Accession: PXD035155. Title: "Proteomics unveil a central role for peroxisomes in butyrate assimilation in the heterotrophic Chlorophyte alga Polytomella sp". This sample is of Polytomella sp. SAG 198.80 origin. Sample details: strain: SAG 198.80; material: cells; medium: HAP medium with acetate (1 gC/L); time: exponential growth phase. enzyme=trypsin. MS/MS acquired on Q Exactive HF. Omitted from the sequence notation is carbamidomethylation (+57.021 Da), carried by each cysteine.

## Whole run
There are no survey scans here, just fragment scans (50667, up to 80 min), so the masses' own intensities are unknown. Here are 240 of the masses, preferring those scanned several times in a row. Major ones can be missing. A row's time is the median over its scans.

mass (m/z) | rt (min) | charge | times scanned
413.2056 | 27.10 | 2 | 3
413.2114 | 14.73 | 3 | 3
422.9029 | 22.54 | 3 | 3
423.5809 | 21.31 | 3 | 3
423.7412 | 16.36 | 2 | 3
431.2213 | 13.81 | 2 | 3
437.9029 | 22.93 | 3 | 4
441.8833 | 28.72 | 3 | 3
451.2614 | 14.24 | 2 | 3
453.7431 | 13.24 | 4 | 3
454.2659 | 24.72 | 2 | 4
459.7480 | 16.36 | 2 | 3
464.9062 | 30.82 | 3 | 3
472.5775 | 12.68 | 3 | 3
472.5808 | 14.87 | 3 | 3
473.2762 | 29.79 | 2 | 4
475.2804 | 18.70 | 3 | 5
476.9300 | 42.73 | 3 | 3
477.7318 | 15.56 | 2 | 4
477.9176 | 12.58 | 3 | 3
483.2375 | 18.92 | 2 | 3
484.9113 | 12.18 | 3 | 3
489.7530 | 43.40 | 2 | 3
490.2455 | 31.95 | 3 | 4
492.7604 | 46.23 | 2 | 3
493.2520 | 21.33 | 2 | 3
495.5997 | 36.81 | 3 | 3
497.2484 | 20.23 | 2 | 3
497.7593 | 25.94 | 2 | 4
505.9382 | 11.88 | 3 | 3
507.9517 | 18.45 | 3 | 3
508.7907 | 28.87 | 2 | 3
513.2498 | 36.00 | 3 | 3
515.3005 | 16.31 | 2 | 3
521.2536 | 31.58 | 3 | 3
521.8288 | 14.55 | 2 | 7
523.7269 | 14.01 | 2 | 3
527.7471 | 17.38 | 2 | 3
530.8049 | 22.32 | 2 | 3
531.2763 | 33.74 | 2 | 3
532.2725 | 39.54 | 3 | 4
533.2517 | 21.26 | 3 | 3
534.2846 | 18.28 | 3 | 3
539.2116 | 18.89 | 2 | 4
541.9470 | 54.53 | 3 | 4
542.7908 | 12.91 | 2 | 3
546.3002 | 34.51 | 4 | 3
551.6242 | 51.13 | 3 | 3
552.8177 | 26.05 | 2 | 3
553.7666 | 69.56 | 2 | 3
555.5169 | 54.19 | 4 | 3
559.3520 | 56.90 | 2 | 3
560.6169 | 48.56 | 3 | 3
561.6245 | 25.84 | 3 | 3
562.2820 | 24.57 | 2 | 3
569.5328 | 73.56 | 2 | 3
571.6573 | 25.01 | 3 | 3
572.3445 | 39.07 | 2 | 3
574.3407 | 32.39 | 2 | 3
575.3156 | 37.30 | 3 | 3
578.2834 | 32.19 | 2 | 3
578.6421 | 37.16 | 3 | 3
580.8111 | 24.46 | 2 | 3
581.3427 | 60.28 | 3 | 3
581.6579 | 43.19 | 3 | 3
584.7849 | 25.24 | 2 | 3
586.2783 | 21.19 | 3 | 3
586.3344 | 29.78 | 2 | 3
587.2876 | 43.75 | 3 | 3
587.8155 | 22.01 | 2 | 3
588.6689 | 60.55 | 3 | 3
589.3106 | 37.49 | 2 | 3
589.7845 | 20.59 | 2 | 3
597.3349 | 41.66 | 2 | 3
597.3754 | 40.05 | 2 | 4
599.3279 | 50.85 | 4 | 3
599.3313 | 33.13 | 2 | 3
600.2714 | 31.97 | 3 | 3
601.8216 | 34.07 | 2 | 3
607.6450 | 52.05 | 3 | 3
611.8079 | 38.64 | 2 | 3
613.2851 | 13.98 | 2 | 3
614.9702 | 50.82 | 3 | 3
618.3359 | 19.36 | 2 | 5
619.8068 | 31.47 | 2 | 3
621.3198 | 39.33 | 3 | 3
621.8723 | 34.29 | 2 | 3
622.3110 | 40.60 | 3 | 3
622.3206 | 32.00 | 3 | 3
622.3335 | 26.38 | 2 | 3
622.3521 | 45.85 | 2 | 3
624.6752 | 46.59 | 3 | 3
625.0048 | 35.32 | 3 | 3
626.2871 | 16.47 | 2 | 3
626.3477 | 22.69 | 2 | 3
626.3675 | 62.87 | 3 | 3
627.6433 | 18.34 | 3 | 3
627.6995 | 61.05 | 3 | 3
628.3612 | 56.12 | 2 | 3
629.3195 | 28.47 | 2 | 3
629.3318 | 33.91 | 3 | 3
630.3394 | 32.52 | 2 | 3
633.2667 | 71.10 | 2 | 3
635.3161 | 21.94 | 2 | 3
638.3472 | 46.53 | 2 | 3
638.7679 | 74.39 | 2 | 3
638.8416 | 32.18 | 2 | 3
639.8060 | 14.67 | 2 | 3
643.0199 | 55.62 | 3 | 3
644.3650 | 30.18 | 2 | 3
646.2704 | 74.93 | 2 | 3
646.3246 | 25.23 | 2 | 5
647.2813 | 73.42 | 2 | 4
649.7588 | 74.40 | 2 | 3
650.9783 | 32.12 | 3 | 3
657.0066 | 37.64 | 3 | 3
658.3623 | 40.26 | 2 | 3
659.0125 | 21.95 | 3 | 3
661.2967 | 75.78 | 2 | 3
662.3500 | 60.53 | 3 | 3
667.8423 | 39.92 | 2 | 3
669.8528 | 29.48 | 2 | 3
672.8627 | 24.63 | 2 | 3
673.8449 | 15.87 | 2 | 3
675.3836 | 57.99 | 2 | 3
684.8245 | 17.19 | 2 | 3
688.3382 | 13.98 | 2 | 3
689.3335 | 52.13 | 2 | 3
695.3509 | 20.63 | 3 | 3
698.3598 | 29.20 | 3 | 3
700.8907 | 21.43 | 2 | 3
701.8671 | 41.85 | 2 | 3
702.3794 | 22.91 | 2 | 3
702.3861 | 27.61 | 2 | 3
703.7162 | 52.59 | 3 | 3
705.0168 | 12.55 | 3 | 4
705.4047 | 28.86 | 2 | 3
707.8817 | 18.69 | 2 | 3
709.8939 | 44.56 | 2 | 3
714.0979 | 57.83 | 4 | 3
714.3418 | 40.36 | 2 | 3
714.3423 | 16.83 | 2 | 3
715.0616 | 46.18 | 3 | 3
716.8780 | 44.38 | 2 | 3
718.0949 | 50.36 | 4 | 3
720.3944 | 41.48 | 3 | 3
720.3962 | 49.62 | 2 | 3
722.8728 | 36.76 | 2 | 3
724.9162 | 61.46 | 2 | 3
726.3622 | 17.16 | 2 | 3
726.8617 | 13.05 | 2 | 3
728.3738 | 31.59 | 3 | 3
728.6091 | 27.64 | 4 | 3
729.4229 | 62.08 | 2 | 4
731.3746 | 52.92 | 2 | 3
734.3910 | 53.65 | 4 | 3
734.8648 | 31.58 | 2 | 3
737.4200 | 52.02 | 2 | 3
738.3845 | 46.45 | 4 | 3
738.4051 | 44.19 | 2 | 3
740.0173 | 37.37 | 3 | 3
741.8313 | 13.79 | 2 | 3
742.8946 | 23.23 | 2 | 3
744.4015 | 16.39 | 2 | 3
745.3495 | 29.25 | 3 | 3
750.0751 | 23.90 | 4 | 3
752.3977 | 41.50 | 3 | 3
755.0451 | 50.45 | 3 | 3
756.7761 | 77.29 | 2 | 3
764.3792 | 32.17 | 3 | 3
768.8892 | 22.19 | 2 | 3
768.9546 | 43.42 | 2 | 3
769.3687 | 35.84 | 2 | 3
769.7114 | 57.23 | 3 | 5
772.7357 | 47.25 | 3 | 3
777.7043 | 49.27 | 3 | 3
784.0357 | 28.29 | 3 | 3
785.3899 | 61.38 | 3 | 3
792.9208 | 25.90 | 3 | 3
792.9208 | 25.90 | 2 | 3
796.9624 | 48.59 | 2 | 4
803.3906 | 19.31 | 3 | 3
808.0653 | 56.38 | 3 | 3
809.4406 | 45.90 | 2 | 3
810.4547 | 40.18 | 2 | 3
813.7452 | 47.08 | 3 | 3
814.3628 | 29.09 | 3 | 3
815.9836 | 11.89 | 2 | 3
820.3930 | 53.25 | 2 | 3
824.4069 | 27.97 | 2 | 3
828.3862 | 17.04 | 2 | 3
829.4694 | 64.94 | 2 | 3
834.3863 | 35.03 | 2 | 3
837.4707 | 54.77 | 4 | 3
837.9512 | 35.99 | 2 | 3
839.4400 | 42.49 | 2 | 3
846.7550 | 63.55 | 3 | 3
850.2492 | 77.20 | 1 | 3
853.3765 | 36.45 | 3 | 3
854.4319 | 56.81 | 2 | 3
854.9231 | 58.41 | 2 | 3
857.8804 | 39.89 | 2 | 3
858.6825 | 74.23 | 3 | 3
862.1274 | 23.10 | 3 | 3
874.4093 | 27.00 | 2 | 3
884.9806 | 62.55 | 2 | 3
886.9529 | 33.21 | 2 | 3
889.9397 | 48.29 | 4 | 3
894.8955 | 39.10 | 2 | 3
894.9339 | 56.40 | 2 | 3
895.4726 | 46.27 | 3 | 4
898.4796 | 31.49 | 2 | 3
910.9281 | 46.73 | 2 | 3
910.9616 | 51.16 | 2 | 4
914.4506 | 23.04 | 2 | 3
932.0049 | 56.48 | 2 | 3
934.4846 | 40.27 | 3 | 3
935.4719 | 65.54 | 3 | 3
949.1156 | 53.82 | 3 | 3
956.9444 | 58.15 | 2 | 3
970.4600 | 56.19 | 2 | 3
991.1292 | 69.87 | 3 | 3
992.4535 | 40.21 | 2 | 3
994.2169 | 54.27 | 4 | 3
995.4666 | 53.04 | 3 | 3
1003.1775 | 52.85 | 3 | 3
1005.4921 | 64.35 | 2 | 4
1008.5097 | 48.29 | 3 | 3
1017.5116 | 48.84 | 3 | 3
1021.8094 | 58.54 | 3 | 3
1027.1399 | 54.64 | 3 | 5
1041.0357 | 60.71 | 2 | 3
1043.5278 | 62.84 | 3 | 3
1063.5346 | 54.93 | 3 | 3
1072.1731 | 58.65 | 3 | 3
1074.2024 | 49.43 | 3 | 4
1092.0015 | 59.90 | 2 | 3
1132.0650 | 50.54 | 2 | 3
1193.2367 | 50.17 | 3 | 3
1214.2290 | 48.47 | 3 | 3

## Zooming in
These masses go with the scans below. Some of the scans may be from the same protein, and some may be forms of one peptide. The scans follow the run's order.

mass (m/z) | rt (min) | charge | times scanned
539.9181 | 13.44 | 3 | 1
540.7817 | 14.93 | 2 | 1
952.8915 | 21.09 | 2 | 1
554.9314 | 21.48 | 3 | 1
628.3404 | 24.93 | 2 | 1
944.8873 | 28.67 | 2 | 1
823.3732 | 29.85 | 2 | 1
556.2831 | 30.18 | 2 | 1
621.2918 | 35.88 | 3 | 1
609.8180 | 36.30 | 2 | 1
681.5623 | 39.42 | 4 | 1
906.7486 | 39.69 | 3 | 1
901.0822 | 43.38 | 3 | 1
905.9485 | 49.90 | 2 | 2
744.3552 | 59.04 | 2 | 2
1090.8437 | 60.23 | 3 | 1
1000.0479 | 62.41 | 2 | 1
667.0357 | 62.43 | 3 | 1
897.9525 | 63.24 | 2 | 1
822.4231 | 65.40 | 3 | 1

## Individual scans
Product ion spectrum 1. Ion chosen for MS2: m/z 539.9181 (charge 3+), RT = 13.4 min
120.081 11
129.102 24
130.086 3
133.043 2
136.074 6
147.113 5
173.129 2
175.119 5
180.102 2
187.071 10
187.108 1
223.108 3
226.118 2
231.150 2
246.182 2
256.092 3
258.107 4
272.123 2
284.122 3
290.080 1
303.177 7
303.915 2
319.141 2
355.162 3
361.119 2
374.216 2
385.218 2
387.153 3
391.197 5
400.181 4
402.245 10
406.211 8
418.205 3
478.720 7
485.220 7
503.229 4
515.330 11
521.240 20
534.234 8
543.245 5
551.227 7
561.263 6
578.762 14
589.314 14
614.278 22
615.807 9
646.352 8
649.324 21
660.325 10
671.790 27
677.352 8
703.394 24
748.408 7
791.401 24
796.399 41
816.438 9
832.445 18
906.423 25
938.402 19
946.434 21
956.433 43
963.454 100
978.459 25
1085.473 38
Marked peaks:
- y1, 147.113
- y2, 246.182
- y3, 406.211
- y4, 521.240
- y5, 649.324
- y6, 796.399
- y7, 956.433
- y7++, 478.720
- y8, 1085.473
- y8++, 543.245
- y9++, 578.762
- y10++, 614.278
- y11++, 671.790
- b3, 391.197
- y1-H2O, 129.102
- y1-NH3, 130.086
- y4-H2O, 503.229
- b4-NH3++, 223.108
- parent-NH3+++, 534.234
- internal DAA, 258.107
- internal AAE, 272.123
- internal AEC, 361.119
- internal DAAE, 387.153
- internal CFKD, 551.227
- imm F, 120.081
- imm C(cam), 133.043
Proposed peptide: FKDAAECFKDCVK 0.99
From: Mitochondrial import receptor subunit TOM20 (PPAR00522_LOCUS22464, A0A7S0VMK6, Polytomella parva)

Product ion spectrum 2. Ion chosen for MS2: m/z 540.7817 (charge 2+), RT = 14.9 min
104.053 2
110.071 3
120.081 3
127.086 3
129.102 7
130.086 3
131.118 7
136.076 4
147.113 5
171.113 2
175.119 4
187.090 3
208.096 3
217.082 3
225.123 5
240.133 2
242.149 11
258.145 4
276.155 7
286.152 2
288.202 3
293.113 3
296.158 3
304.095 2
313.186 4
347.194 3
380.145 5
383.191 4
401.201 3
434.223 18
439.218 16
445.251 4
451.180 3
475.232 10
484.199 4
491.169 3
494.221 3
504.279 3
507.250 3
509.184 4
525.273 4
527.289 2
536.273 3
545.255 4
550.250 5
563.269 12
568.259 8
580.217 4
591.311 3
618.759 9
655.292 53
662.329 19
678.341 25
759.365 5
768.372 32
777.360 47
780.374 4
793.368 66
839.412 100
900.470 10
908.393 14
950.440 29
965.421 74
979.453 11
Marked peaks:
- y1, 147.113
- y2, 276.155
- y3, 439.218
- y4, 568.259
- y5, 655.292
- y6, 768.372
- y7, 839.412
- b2, 242.149
- b3, 313.186
- y1-H2O, 129.102
- y1-NH3, 130.086
- y2-H2O, 258.145
- y4-H2O, 550.250
- y8-NH3, 950.440
- y8-H2O++, 475.232
- b2-NH3, 225.123
- b3-NH3, 296.158
- internal SE, 217.082
- internal EY, 293.113
- internal SEY, 380.145
- internal AISE, 401.201
- internal SEYE, 509.184
- imm Y, 136.076
Proposed peptide: LQAISEYEK 0.99
From: Mitochondrial import receptor subunit TOM20 (PPAR00522_LOCUS22464, A0A7S0VMK6, Polytomella parva)

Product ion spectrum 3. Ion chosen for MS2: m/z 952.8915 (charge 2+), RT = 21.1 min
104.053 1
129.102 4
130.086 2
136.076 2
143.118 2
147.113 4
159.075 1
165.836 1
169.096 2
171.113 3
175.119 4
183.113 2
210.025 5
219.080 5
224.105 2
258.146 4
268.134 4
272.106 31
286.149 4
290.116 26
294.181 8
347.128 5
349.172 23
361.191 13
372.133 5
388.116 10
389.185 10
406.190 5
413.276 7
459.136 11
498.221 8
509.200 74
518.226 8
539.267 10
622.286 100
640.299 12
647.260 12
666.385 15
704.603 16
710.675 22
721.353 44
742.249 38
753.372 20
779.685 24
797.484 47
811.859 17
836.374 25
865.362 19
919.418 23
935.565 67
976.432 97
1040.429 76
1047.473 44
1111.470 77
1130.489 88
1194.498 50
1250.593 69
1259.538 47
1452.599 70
Marked peaks:
- y1, 147.113
- y3, 349.172
- y4, 509.200
- y5, 622.286
- y6, 721.353
- y7, 836.374
- y9, 1040.429
- y10, 1111.470
- b2, 219.080
- b3, 290.116
- b4, 389.185
- b5, 518.226
- b6, 647.260
- y1-H2O, 129.102
- y1-NH3, 130.086
- y8-CH4SO, 919.418
- y9-CH4SO, 976.432
- y10-CH4SO, 1047.473
- y13-CH4SO, 1452.599
- b3-H2O, 272.106
- a4, 361.191
- internal SAV, 258.146
- imm M, 104.053
Proposed peptide: MSAVEEM[Oxidation]AGM[Oxidation]DVLCSDK 0.99
From: Plasma membrane ATPase (PPAR00522_LOCUS13731, A0A7S0V2Q9, Polytomella parva)

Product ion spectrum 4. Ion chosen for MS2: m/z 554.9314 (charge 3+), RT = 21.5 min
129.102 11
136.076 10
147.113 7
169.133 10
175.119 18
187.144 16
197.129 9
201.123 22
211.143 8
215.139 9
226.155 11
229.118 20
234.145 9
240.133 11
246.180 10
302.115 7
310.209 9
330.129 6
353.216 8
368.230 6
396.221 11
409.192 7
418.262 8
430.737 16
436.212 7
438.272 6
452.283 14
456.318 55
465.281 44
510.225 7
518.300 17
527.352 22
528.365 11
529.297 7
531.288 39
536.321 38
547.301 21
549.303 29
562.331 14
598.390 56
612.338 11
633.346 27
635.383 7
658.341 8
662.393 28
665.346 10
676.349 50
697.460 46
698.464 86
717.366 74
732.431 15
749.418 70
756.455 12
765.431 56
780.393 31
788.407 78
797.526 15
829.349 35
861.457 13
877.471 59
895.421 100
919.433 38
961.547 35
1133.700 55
Marked peaks:
- y1, 147.113
- y2, 234.145
- y4, 418.262
- y5, 547.301
- y6, 676.349
- y1-H2O, 129.102
- y4-NH3++, 201.123
- y5-H2O, 529.297
- y6-H2O, 658.341
Proposed peptide: QGDQSQETIEEAISK 0.90
From: Mitochondrial import receptor subunit TOM20 (PPAR00522_LOCUS22464, A0A7S0VMK6, Polytomella parva)

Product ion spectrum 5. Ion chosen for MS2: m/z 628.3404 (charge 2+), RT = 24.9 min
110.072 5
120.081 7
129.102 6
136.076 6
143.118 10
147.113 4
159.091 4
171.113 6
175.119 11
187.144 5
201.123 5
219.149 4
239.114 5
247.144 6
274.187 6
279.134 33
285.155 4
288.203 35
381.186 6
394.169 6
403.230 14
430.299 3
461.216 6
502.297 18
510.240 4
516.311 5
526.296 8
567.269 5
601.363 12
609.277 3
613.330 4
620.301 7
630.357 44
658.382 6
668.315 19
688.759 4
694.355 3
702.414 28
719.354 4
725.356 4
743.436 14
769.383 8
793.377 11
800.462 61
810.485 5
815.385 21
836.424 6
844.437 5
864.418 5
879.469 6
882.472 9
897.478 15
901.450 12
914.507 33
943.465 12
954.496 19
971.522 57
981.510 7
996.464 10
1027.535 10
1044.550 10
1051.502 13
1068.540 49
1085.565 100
Marked peaks:
- y1, 175.119
- y2, 288.203
- y3, 403.230
- y4, 516.311
- y5, 630.357
- y6, 743.436
- y7, 800.462
- y8, 914.507
- y9, 971.522
- y10, 1085.565
- b2, 171.113
- b3, 285.155
- y5-NH3, 613.330
- y8-NH3, 897.478
- y9-NH3, 954.496
- y10-NH3, 1068.540
- b9-NH3, 836.424
- a2, 143.118
Proposed peptide: AVNGNGLNIDLR 0.99
From: Enoyl-ACP reductase (PPAR00522_LOCUS22069, A0A7S0VLZ7, Polytomella parva)

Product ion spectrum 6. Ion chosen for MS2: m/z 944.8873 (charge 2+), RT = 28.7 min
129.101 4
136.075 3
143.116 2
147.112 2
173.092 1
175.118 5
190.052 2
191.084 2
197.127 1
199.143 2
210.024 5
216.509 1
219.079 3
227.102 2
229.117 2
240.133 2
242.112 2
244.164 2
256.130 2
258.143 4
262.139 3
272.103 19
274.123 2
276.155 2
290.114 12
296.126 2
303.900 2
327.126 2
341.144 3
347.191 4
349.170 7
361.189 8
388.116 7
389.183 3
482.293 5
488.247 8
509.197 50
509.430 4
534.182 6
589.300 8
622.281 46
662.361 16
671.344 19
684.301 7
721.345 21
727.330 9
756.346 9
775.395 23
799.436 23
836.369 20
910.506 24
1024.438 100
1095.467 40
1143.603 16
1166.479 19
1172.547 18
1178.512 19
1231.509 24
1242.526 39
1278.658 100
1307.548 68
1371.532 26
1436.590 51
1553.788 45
Against scan 3, the neutral mass is about 16.01 Da lighter. Recurring here: that scan's b3, b4, y1, y3, y4, y5, y6 and y7. Shifted by that mass: scan 3's y9 to 1024.438, y10 to 1095.467.
Marked peaks:
- y1, 147.112
- y2, 262.139
- y3, 349.170
- y4, 509.197
- y5, 622.281
- y6, 721.345
- y7, 836.369
- y9, 1024.438
- y10, 1095.467
- y11, 1242.526
- y12, 1371.532
- b2, 219.079
- b3, 290.114
- b4, 389.183
- y1-H2O, 129.101
- y11-CH4SO, 1178.512
- y12-CH4SO, 1307.548
- y13-CH4SO, 1436.590
- b3-H2O, 272.103
- a2, 191.084
- a4, 361.189
- internal SAV-H2O, 240.133
- internal SAV, 258.143
Proposed peptide: MSAVEEM[Oxidation]AGMDVLCSDK 0.99
From: Plasma membrane ATPase (PPAR00522_LOCUS13731, A0A7S0V2Q9, Polytomella parva)

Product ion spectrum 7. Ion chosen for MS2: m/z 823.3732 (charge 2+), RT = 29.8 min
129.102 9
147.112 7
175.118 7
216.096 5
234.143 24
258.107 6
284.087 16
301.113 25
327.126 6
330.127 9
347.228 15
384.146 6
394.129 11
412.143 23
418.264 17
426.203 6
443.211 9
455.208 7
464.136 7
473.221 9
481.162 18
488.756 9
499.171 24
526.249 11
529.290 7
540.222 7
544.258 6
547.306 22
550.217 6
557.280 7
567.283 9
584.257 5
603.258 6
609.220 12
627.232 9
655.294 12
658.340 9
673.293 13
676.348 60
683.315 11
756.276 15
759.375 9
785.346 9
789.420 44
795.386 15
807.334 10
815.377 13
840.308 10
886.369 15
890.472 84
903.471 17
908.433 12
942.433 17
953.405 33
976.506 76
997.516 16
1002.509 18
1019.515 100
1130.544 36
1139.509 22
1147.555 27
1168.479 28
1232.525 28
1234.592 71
Compared with scan 4, this peptide measures about 17.04 Da lighter. The peaks in common include that scan's y1, y2, y4, y5 and y6.
Marked peaks:
- y1, 147.112
- y2, 234.143
- y3, 347.228
- y4, 418.264
- y5, 547.306
- y6, 676.348
- y7, 789.420
- y8, 890.472
- y9, 1019.515
- y11, 1234.592
- b3, 284.087
- b4, 412.143
- b5, 499.171
- b6, 627.232
- b7, 756.276
- y1-H2O, 129.102
- y5-H2O, 529.290
- y6-H2O, 658.340
- y9-NH3, 1002.509
- y10-NH3, 1130.544
- b4-H2O, 394.129
- b5-H2O, 481.162
- b6-H2O, 609.220
- b8-NH3, 840.308
- a4, 384.146
- internal QS, 216.096
- internal QE, 258.107
- internal GDQ, 301.113
- internal EEA, 330.127
- internal IEEA, 443.211
- internal ETIE, 473.221
Proposed peptide: [Gln->pyro-Glu]-QGDQSQETIEEAISK 0.99
From: Mitochondrial import receptor subunit TOM20 (PPAR00522_LOCUS22464, A0A7S0VMK6, Polytomella parva)

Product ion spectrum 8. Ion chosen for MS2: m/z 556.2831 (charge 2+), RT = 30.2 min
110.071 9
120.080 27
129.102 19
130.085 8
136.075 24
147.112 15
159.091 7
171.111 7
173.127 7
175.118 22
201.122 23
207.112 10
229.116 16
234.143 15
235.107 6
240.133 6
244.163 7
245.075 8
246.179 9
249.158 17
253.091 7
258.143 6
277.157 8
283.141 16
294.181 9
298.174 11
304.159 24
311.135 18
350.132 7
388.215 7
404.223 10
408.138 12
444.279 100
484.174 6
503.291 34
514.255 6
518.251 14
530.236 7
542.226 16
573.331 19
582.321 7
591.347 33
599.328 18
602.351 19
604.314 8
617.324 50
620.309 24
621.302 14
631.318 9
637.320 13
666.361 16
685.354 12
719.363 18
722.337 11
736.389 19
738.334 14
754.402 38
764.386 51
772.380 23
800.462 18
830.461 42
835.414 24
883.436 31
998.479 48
Marked peaks:
- y1, 147.112
- y2, 234.143
- y4, 444.279
- y5, 591.347
- y6, 754.402
- y8, 998.479
- b2, 229.116
- y1-H2O, 129.102
- y1-NH3, 130.085
- y5-H2O, 573.331
- a2, 201.122
- internal PLS, 298.174
- internal DEY, 408.138
- imm F, 120.080
- imm Y, 136.075
Proposed peptide: IDEYFPLSK 0.99
From: SPX domain-containing protein (PPAR00522_LOCUS16256, A0A7S0V7X1, Polytomella parva)

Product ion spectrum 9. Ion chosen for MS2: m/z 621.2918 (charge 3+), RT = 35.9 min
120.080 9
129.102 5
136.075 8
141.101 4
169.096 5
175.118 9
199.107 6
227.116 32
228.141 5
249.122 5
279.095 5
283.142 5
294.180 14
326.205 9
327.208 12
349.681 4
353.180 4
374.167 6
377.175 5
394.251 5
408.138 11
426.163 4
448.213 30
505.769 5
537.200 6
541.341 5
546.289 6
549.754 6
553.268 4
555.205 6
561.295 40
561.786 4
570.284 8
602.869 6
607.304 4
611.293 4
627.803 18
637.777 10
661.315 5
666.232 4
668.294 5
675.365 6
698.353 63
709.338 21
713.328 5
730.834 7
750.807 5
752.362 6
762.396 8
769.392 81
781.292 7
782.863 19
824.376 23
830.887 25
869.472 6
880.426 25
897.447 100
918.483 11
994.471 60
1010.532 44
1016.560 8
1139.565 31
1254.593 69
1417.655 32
Marked peaks:
- y1, 175.118
- y3, 377.175
- y4, 448.213
- y5, 561.295
- y6, 698.353
- y6++, 349.681
- y7, 769.392
- y8, 897.447
- y9, 1010.532
- y9++, 505.769
- y10, 1139.565
- y10++, 570.284
- y11, 1254.593
- y11++, 627.803
- y12, 1417.655
- y12++, 709.338
- y13++, 782.863
- b2, 169.096
- y7-NH3, 752.362
- y8-NH3, 880.426
- a2, 141.101
- internal YD, 279.095
- internal PEF, 374.167
- internal YDE, 408.138
- internal FYD, 426.163
- internal EFYD, 555.205
- imm F, 120.080
- imm Y, 136.075
Proposed peptide: APEFYDEIQAHIASDR 0.99
From: Mitochondrial import receptor subunit TOM20 (PPAR00522_LOCUS22464, A0A7S0VMK6, Polytomella parva)

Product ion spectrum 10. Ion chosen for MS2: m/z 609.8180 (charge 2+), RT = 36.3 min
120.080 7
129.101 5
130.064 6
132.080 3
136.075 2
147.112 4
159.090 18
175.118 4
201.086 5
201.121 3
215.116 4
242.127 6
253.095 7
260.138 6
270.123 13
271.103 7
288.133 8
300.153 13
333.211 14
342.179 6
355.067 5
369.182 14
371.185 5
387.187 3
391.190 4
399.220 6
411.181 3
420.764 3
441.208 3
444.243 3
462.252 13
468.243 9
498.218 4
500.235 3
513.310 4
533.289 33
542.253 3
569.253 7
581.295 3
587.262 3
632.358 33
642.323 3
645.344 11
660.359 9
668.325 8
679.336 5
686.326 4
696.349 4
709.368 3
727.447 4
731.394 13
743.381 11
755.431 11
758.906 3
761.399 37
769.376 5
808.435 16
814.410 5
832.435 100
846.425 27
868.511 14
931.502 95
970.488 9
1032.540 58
Marked peaks:
- y1, 147.112
- y3, 333.211
- y4, 462.252
- y5, 533.289
- y6, 632.358
- y7, 761.399
- y8, 832.435
- y9, 931.502
- b2, 288.133
- y1-H2O, 129.101
- y4-H2O, 444.243
- y7-H2O, 743.381
- b2-H2O, 270.123
- a2, 260.138
- internal AE, 201.086
- internal TV, 201.121
- internal VAE, 300.153
- internal VAES, 387.187
- internal VAEV, 399.220
- imm W, 159.090
Proposed peptide: WTVAEVAESVK 0.99
From: Enoyl-ACP reductase (PPAR00522_LOCUS22069, A0A7S0VLZ7, Polytomella parva)

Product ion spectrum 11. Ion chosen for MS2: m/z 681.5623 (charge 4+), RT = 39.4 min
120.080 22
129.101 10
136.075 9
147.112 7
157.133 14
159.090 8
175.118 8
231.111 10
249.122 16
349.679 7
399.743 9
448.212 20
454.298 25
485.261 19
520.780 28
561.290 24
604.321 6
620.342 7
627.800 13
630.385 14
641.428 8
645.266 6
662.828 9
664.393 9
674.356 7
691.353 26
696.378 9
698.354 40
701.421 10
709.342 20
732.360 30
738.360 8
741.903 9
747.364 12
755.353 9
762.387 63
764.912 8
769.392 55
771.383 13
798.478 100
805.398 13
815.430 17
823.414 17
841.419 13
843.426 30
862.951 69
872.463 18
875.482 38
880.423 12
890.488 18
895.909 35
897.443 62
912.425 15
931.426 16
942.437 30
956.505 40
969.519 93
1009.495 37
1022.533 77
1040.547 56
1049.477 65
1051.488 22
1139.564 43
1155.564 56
Compared with scan 9, the neutral mass is about 861.37 Da heavier. Recurring here: scan 9's y5, y6, y6++, y7, y8, y10, y11++ and y12++.
Marked peaks:
- y1, 175.118
- y4, 448.212
- y5, 561.290
- y6, 698.354
- y6++, 349.679
- y7, 769.392
- y8, 897.443
- y10, 1139.564
- y11++, 627.800
- y12++, 709.342
- y15++, 895.909
- y16++, 931.426
- y8-NH3, 880.423
- y18-NH3++, 1051.488
- b11-NH3++, 645.266
- a2, 157.133
- imm F, 120.080
- imm Y, 136.075
Proposed peptide: AIEMCEKAPEFYDEIQAHIASDR 0.99
From: Mitochondrial import receptor subunit TOM20 (PPAR00522_LOCUS22464, A0A7S0VMK6, Polytomella parva)

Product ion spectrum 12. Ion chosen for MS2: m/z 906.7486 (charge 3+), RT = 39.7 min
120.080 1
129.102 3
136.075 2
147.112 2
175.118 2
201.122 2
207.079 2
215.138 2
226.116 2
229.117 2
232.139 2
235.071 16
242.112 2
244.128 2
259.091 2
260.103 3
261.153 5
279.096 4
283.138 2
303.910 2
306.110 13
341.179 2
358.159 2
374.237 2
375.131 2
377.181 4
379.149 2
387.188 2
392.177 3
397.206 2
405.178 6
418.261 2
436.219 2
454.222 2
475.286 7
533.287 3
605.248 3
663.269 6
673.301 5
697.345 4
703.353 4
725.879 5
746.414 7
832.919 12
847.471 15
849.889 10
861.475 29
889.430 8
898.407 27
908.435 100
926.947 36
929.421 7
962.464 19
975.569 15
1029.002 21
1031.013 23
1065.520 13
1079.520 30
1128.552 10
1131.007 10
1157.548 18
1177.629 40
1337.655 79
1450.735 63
Marked peaks:
- y1, 147.112
- y2, 261.153
- y3, 374.237
- y4, 475.286
- y8, 847.471
- y9, 975.569
- y11, 1177.629
- y12, 1337.655
- y13, 1450.735
- y13++, 725.879
- y15++, 832.919
- y17++, 926.947
- y18++, 962.464
- b2, 235.071
- b3, 306.110
- b4, 405.178
- b6, 663.269
- y1-H2O, 129.102
- y2-NH3, 244.128
- y16-H2O++, 889.430
- b3-CH4SO, 242.112
- b4-CH4SO, 341.179
- a2, 207.079
- a4, 377.181
- internal VE-CO, 201.122
- internal TL, 215.138
- internal VE, 229.117
- internal EE, 259.091
- internal MAG, 260.103
- internal VEE, 358.159
- internal AGMD, 375.131
Proposed peptide: M[Oxidation]SAVEEMAGMDVLCSDKTGTLTLNK with an M+1 precursor 0.99
From: Plasma membrane ATPase (PPAR00522_LOCUS13731, A0A7S0V2Q9, Polytomella parva)

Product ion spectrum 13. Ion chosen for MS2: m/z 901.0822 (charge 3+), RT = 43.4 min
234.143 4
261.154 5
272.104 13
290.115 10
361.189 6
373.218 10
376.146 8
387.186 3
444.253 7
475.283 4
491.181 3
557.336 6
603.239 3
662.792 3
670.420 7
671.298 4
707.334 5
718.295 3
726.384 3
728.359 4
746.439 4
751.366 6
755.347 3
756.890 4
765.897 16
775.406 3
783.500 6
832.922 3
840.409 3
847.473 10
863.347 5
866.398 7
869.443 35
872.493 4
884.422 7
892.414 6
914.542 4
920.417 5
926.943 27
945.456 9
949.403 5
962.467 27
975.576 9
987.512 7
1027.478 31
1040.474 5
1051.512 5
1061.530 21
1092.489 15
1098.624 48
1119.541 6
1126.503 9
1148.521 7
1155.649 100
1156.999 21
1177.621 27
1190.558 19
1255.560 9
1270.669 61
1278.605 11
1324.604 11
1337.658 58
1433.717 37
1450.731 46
Marked peaks:
- y2, 261.154
- y4, 475.283
- y7, 746.439
- y8, 847.473
- y9, 975.576
- y11, 1177.621
- y12, 1337.658
- y13, 1450.731
- y14++, 775.406
- y15++, 832.922
- y17++, 926.943
- y18++, 962.467
- y20++, 1092.489
- b3, 290.115
- y13-NH3, 1433.717
- y21-NH3++, 1148.521
- b3-H2O, 272.104
- internal SAVE, 387.186
Proposed peptide: MSAVEEMAGMDVLCSDKTGTLTLNK 0.99
From: Plasma membrane ATPase (PPAR00522_LOCUS13731, A0A7S0V2Q9, Polytomella parva)

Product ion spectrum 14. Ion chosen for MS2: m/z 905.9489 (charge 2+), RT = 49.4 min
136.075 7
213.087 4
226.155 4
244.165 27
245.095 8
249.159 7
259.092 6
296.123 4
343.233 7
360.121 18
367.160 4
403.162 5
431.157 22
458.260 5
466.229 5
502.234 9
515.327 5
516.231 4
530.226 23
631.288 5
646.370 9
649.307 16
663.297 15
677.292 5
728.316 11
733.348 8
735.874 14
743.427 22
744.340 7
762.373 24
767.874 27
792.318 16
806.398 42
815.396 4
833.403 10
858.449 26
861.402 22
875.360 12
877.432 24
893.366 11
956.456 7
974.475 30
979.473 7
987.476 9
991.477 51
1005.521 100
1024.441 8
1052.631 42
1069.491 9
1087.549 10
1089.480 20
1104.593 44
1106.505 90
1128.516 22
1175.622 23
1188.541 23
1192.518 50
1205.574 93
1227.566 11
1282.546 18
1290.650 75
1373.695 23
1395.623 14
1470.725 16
Marked peaks:
- y2, 244.165
- y3, 343.233
- y4, 458.260
- y7, 743.427
- y8, 858.449
- y9, 1005.521
- y10, 1104.593
- y11, 1175.622
- y12, 1290.650
- y14++, 767.874
- y2-H2O, 226.155
- y10-NH3, 1087.549
- y13-CH4SO, 1373.695
- y14-CH4SO++, 735.874
- a2, 249.159
- internal PM[Oxidation]D, 360.121
- internal PM[Oxidation]DA, 431.157
- internal PM[Oxidation]DAV, 530.226
- internal PM[Oxidation]DAVF, 677.292
- imm Y, 136.075
Proposed peptide: IYPM[Oxidation]DAVFDTLADVPK 0.99
From: Enoyl-ACP reductase (PPAR00522_LOCUS22069, A0A7S0VLZ7, Polytomella parva)

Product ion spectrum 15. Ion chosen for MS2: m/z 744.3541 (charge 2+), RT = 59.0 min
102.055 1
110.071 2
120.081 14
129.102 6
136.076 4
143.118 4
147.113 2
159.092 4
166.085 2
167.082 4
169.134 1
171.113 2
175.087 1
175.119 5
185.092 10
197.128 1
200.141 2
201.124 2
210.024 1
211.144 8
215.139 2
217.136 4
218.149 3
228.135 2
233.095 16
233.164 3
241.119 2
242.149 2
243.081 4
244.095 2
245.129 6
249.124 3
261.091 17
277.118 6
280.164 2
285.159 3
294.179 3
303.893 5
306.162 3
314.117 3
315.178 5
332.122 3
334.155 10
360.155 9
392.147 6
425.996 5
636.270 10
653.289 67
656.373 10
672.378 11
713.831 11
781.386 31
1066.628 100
Marked peaks:
- y1, 166.085
- y5, 653.289
- y6, 781.386
- b2, 261.091
- y2-NH3, 277.118
- y3-NH3, 392.147
- y5-NH3, 636.270
- b2-H2O, 243.081
- a1, 102.055
- a2, 233.095
- internal DQ, 244.095
- internal PF, 245.129
- internal FW-CO, 306.162
- internal FW, 334.155
- internal PFD, 360.155
- imm F, 120.081
- imm W, 159.092
Proposed peptide: EMIFWKPFDQF 0.50
From: Anaphase-promoting complex subunit 4 WD40 domain-containing protein (PPAR00522_LOCUS19662, A0A7S0VRF7, Polytomella parva), if the peptide is right

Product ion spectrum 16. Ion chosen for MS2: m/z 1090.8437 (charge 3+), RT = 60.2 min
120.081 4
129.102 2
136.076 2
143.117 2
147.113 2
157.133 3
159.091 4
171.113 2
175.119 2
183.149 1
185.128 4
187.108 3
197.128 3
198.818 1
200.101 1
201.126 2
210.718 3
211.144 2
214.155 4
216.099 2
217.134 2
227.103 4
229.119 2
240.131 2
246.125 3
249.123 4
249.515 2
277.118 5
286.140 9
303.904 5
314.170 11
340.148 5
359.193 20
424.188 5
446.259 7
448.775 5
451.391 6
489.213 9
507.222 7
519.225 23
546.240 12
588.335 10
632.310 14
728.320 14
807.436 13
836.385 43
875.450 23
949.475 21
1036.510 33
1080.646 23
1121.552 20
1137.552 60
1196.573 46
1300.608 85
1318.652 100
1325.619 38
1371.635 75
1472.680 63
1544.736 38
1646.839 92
Marked peaks:
- y1, 147.113
- y3, 359.193
- y4, 519.225
- y5, 632.310
- y7, 836.385
- y8, 949.475
- y9, 1036.510
- y10, 1137.552
- y11, 1300.608
- y12, 1371.635
- b2, 185.128
- b3, 314.170
- y1-H2O, 129.102
- a2, 157.133
- internal LG-CO, 143.117
- internal LG, 171.113
- internal QA, 200.101
- internal SQ, 216.099
- internal PE, 227.103
- internal LD, 229.119
- imm F, 120.081
- imm Y, 136.076
- imm W, 159.091
Proposed peptide: ALELDPESSQAQWCLGNAYTSLGFLCPDK 0.90
From: Mitochondrial import receptor subunit TOM20 (PPAR00522_LOCUS22464, A0A7S0VMK6, Polytomella parva)

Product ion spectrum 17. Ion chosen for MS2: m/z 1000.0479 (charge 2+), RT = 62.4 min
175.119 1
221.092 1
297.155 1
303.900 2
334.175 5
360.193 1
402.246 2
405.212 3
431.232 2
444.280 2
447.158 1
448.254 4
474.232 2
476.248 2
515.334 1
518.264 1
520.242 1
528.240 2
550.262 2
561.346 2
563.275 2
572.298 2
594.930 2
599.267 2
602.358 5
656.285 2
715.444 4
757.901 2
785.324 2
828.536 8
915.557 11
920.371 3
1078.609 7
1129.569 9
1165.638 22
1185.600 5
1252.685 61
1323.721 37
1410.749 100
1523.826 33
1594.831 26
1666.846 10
Marked peaks:
- y1, 175.119
- y3, 402.246
- y4, 515.334
- y5, 602.358
- y6, 715.444
- y7, 828.536
- y8, 915.557
- y9, 1078.609
- y10, 1165.638
- y11, 1252.685
- y12, 1323.721
- y13, 1410.749
- y14, 1523.826
- b2, 221.092
- b3, 334.175
- b4, 405.212
- b5, 476.248
- a5, 448.254
Proposed peptide: GYLAALSASSYSLISLVQR 0.99
From: Enoyl-ACP reductase (PPAR00522_LOCUS22069, A0A7S0VLZ7, Polytomella parva)

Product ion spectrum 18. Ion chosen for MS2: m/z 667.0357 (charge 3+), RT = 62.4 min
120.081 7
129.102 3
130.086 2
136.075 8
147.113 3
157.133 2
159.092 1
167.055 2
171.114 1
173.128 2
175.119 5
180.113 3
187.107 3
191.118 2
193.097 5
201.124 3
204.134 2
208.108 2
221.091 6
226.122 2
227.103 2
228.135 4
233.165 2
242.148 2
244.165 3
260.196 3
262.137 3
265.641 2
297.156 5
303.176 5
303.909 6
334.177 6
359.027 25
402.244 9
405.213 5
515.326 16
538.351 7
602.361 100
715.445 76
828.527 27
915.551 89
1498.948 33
Same neutral mass as scan 17, at another charge and at about the same time. The peaks in common include that scan's b4, y1, y3, y4, y5, y6, y7 and y8.
Marked peaks:
- y1, 175.119
- y2, 303.176
- y3, 402.244
- y4, 515.326
- y5, 602.361
- y6, 715.445
- y7, 828.527
- y8, 915.551
- b2, 221.091
- b3, 334.177
- b4, 405.213
- a2, 193.097
- internal LS-CO, 173.128
- internal LS, 201.124
- internal VQ, 228.135
- imm Y, 136.075
Proposed peptide: GYLAALSASSYSLISLVQR 0.99
From: Enoyl-ACP reductase (PPAR00522_LOCUS22069, A0A7S0VLZ7, Polytomella parva)

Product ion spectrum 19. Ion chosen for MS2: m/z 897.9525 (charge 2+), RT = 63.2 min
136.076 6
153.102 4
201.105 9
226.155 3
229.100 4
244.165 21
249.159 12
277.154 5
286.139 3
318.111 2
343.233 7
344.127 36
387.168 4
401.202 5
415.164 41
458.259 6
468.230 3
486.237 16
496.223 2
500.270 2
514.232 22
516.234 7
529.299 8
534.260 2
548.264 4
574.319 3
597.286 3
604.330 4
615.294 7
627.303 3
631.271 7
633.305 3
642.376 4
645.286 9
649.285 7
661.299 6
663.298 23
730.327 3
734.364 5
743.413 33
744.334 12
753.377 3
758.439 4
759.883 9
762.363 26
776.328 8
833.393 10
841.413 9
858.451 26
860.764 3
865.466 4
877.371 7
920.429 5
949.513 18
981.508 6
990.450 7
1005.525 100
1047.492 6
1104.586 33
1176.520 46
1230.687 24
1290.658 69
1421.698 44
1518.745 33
Against scan 14, this peptide measures about 15.99 Da lighter. Shared peaks include that scan's y2, y3, y4, y8, y9, y10 and y12. Moved by the same mass, divided by the ion's charge: that scan's y14++ to 759.883.
Marked peaks:
- y2, 244.165
- y3, 343.233
- y4, 458.259
- y5, 529.299
- y6, 642.376
- y8, 858.451
- y9, 1005.525
- y10, 1104.586
- y12, 1290.658
- y13, 1421.698
- y14, 1518.745
- y14++, 759.883
- y15++, 841.413
- b2, 277.154
- y2-H2O, 226.155
- a2, 249.159
- internal PM-CO, 201.105
- internal PM, 229.100
- internal DAV, 286.139
- internal MDA, 318.111
- internal PMD, 344.127
- internal DTLA, 401.202
- internal PMDA, 415.164
- internal PMDAV, 514.232
- internal PMDAVF, 661.299
- imm Y, 136.076
Proposed peptide: IYPMDAVFDTLADVPK 0.99
From: Enoyl-ACP reductase (PPAR00522_LOCUS22069, A0A7S0VLZ7, Polytomella parva)

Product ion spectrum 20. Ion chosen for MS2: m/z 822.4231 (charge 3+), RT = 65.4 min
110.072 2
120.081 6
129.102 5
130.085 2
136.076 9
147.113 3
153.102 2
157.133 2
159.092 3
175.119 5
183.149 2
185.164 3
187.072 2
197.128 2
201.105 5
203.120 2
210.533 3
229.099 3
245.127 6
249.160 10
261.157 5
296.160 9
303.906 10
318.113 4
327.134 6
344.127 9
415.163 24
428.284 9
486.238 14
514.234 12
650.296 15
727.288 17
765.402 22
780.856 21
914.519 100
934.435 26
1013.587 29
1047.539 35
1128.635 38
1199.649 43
Relative to scan 19, this peptide measures about 670.36 Da heavier. Shifted by that mass: that scan's y2 to 914.519 (y8 here), y3 to 1013.587 (y9 here), y4 to 1128.635 (y10 here), y5 to 1199.649 (y11 here).
Marked peaks:
- y1, 147.113
- y2, 261.157
- y8, 914.519
- y9, 1013.587
- y10, 1128.635
- y11, 1199.649
- y1-H2O, 129.102
- y1-NH3, 130.085
- a2, 249.160
- internal VP, 197.128
- internal PM-CO, 201.105
- internal PM, 229.099
- internal MDA, 318.113
- internal PMD, 344.127
- internal PMDA, 415.163
- internal PMDAV, 514.234
- imm F, 120.081
- imm Y, 136.076
Proposed peptide: IYPMDAVFDTLADVPKDILSNK 0.90
From: Enoyl-ACP reductase (PPAR00522_LOCUS22069, A0A7S0VLZ7, Polytomella parva)

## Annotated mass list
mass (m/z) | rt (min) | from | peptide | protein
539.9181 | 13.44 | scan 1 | FKDAAECFKDCVK | Mitochondrial import receptor subunit TOM20 (A0A7S0VMK6)
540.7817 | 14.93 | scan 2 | LQAISEYEK | Mitochondrial import receptor subunit TOM20 (A0A7S0VMK6)
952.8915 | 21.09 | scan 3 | MSAVEEM[Oxidation]AGM[Oxidation]DVLCSDK | Plasma membrane ATPase (A0A7S0V2Q9)
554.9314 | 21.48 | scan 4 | QGDQSQETIEEAISK | Mitochondrial import receptor subunit TOM20 (A0A7S0VMK6)
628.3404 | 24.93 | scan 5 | AVNGNGLNIDLR | Enoyl-ACP reductase (A0A7S0VLZ7)
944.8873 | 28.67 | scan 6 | MSAVEEM[Oxidation]AGMDVLCSDK | Plasma membrane ATPase (A0A7S0V2Q9)
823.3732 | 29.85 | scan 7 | [Gln->pyro-Glu]-QGDQSQETIEEAISK | Mitochondrial import receptor subunit TOM20 (A0A7S0VMK6)
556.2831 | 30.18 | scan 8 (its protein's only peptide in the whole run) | IDEYFPLSK | SPX domain-containing protein (A0A7S0V7X1) (rests on one peptide)
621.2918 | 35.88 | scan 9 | APEFYDEIQAHIASDR | Mitochondrial import receptor subunit TOM20 (A0A7S0VMK6)
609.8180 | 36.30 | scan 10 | WTVAEVAESVK | Enoyl-ACP reductase (A0A7S0VLZ7)
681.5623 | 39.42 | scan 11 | AIEMCEKAPEFYDEIQAHIASDR | Mitochondrial import receptor subunit TOM20 (A0A7S0VMK6)
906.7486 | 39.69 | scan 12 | M[Oxidation]SAVEEMAGMDVLCSDKTGTLTLNK with an M+1 precursor | Plasma membrane ATPase (A0A7S0V2Q9)
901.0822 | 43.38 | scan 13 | MSAVEEMAGMDVLCSDKTGTLTLNK | Plasma membrane ATPase (A0A7S0V2Q9)
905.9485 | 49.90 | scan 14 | IYPM[Oxidation]DAVFDTLADVPK | Enoyl-ACP reductase (A0A7S0VLZ7)
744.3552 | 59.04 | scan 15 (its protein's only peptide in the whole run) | EMIFWKPFDQF (uncertain) | Anaphase-promoting complex subunit 4 WD40 domain-containing protein (A0A7S0VRF7), if the peptide is right (rests on one peptide)
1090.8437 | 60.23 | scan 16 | ALELDPESSQAQWCLGNAYTSLGFLCPDK | Mitochondrial import receptor subunit TOM20 (A0A7S0VMK6)
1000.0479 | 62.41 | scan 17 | GYLAALSASSYSLISLVQR | Enoyl-ACP reductase (A0A7S0VLZ7)
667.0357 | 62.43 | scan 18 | GYLAALSASSYSLISLVQR | Enoyl-ACP reductase (A0A7S0VLZ7)
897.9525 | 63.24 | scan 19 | IYPMDAVFDTLADVPK | Enoyl-ACP reductase (A0A7S0VLZ7)
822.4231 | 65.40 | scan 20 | IYPMDAVFDTLADVPKDILSNK | Enoyl-ACP reductase (A0A7S0VLZ7)

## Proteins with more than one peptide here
- Scans 1, 2, 4, 7, 9, 11 and 16: 6 peptides of Mitochondrial import receptor subunit TOM20 (PPAR00522_LOCUS22464, A0A7S0VMK6, Polytomella parva). These scans cover residues 17-25, 48-62, 66-94, 101-113 and 124-146 of its 191 residues.
- Scans 3, 6, 12 and 13: 2 peptides of Plasma membrane ATPase (PPAR00522_LOCUS13731, A0A7S0V2Q9, Polytomella parva). These scans cover residues 326-350 of its 1122 residues.
- Scans 5, 10, 14, 17, 18, 19 and 20: 5 peptides of Enoyl-ACP reductase (PPAR00522_LOCUS22069, A0A7S0VLZ7, Polytomella parva). These scans cover residues 74-85, 153-174, 182-192 and 222-240 of its 380 residues.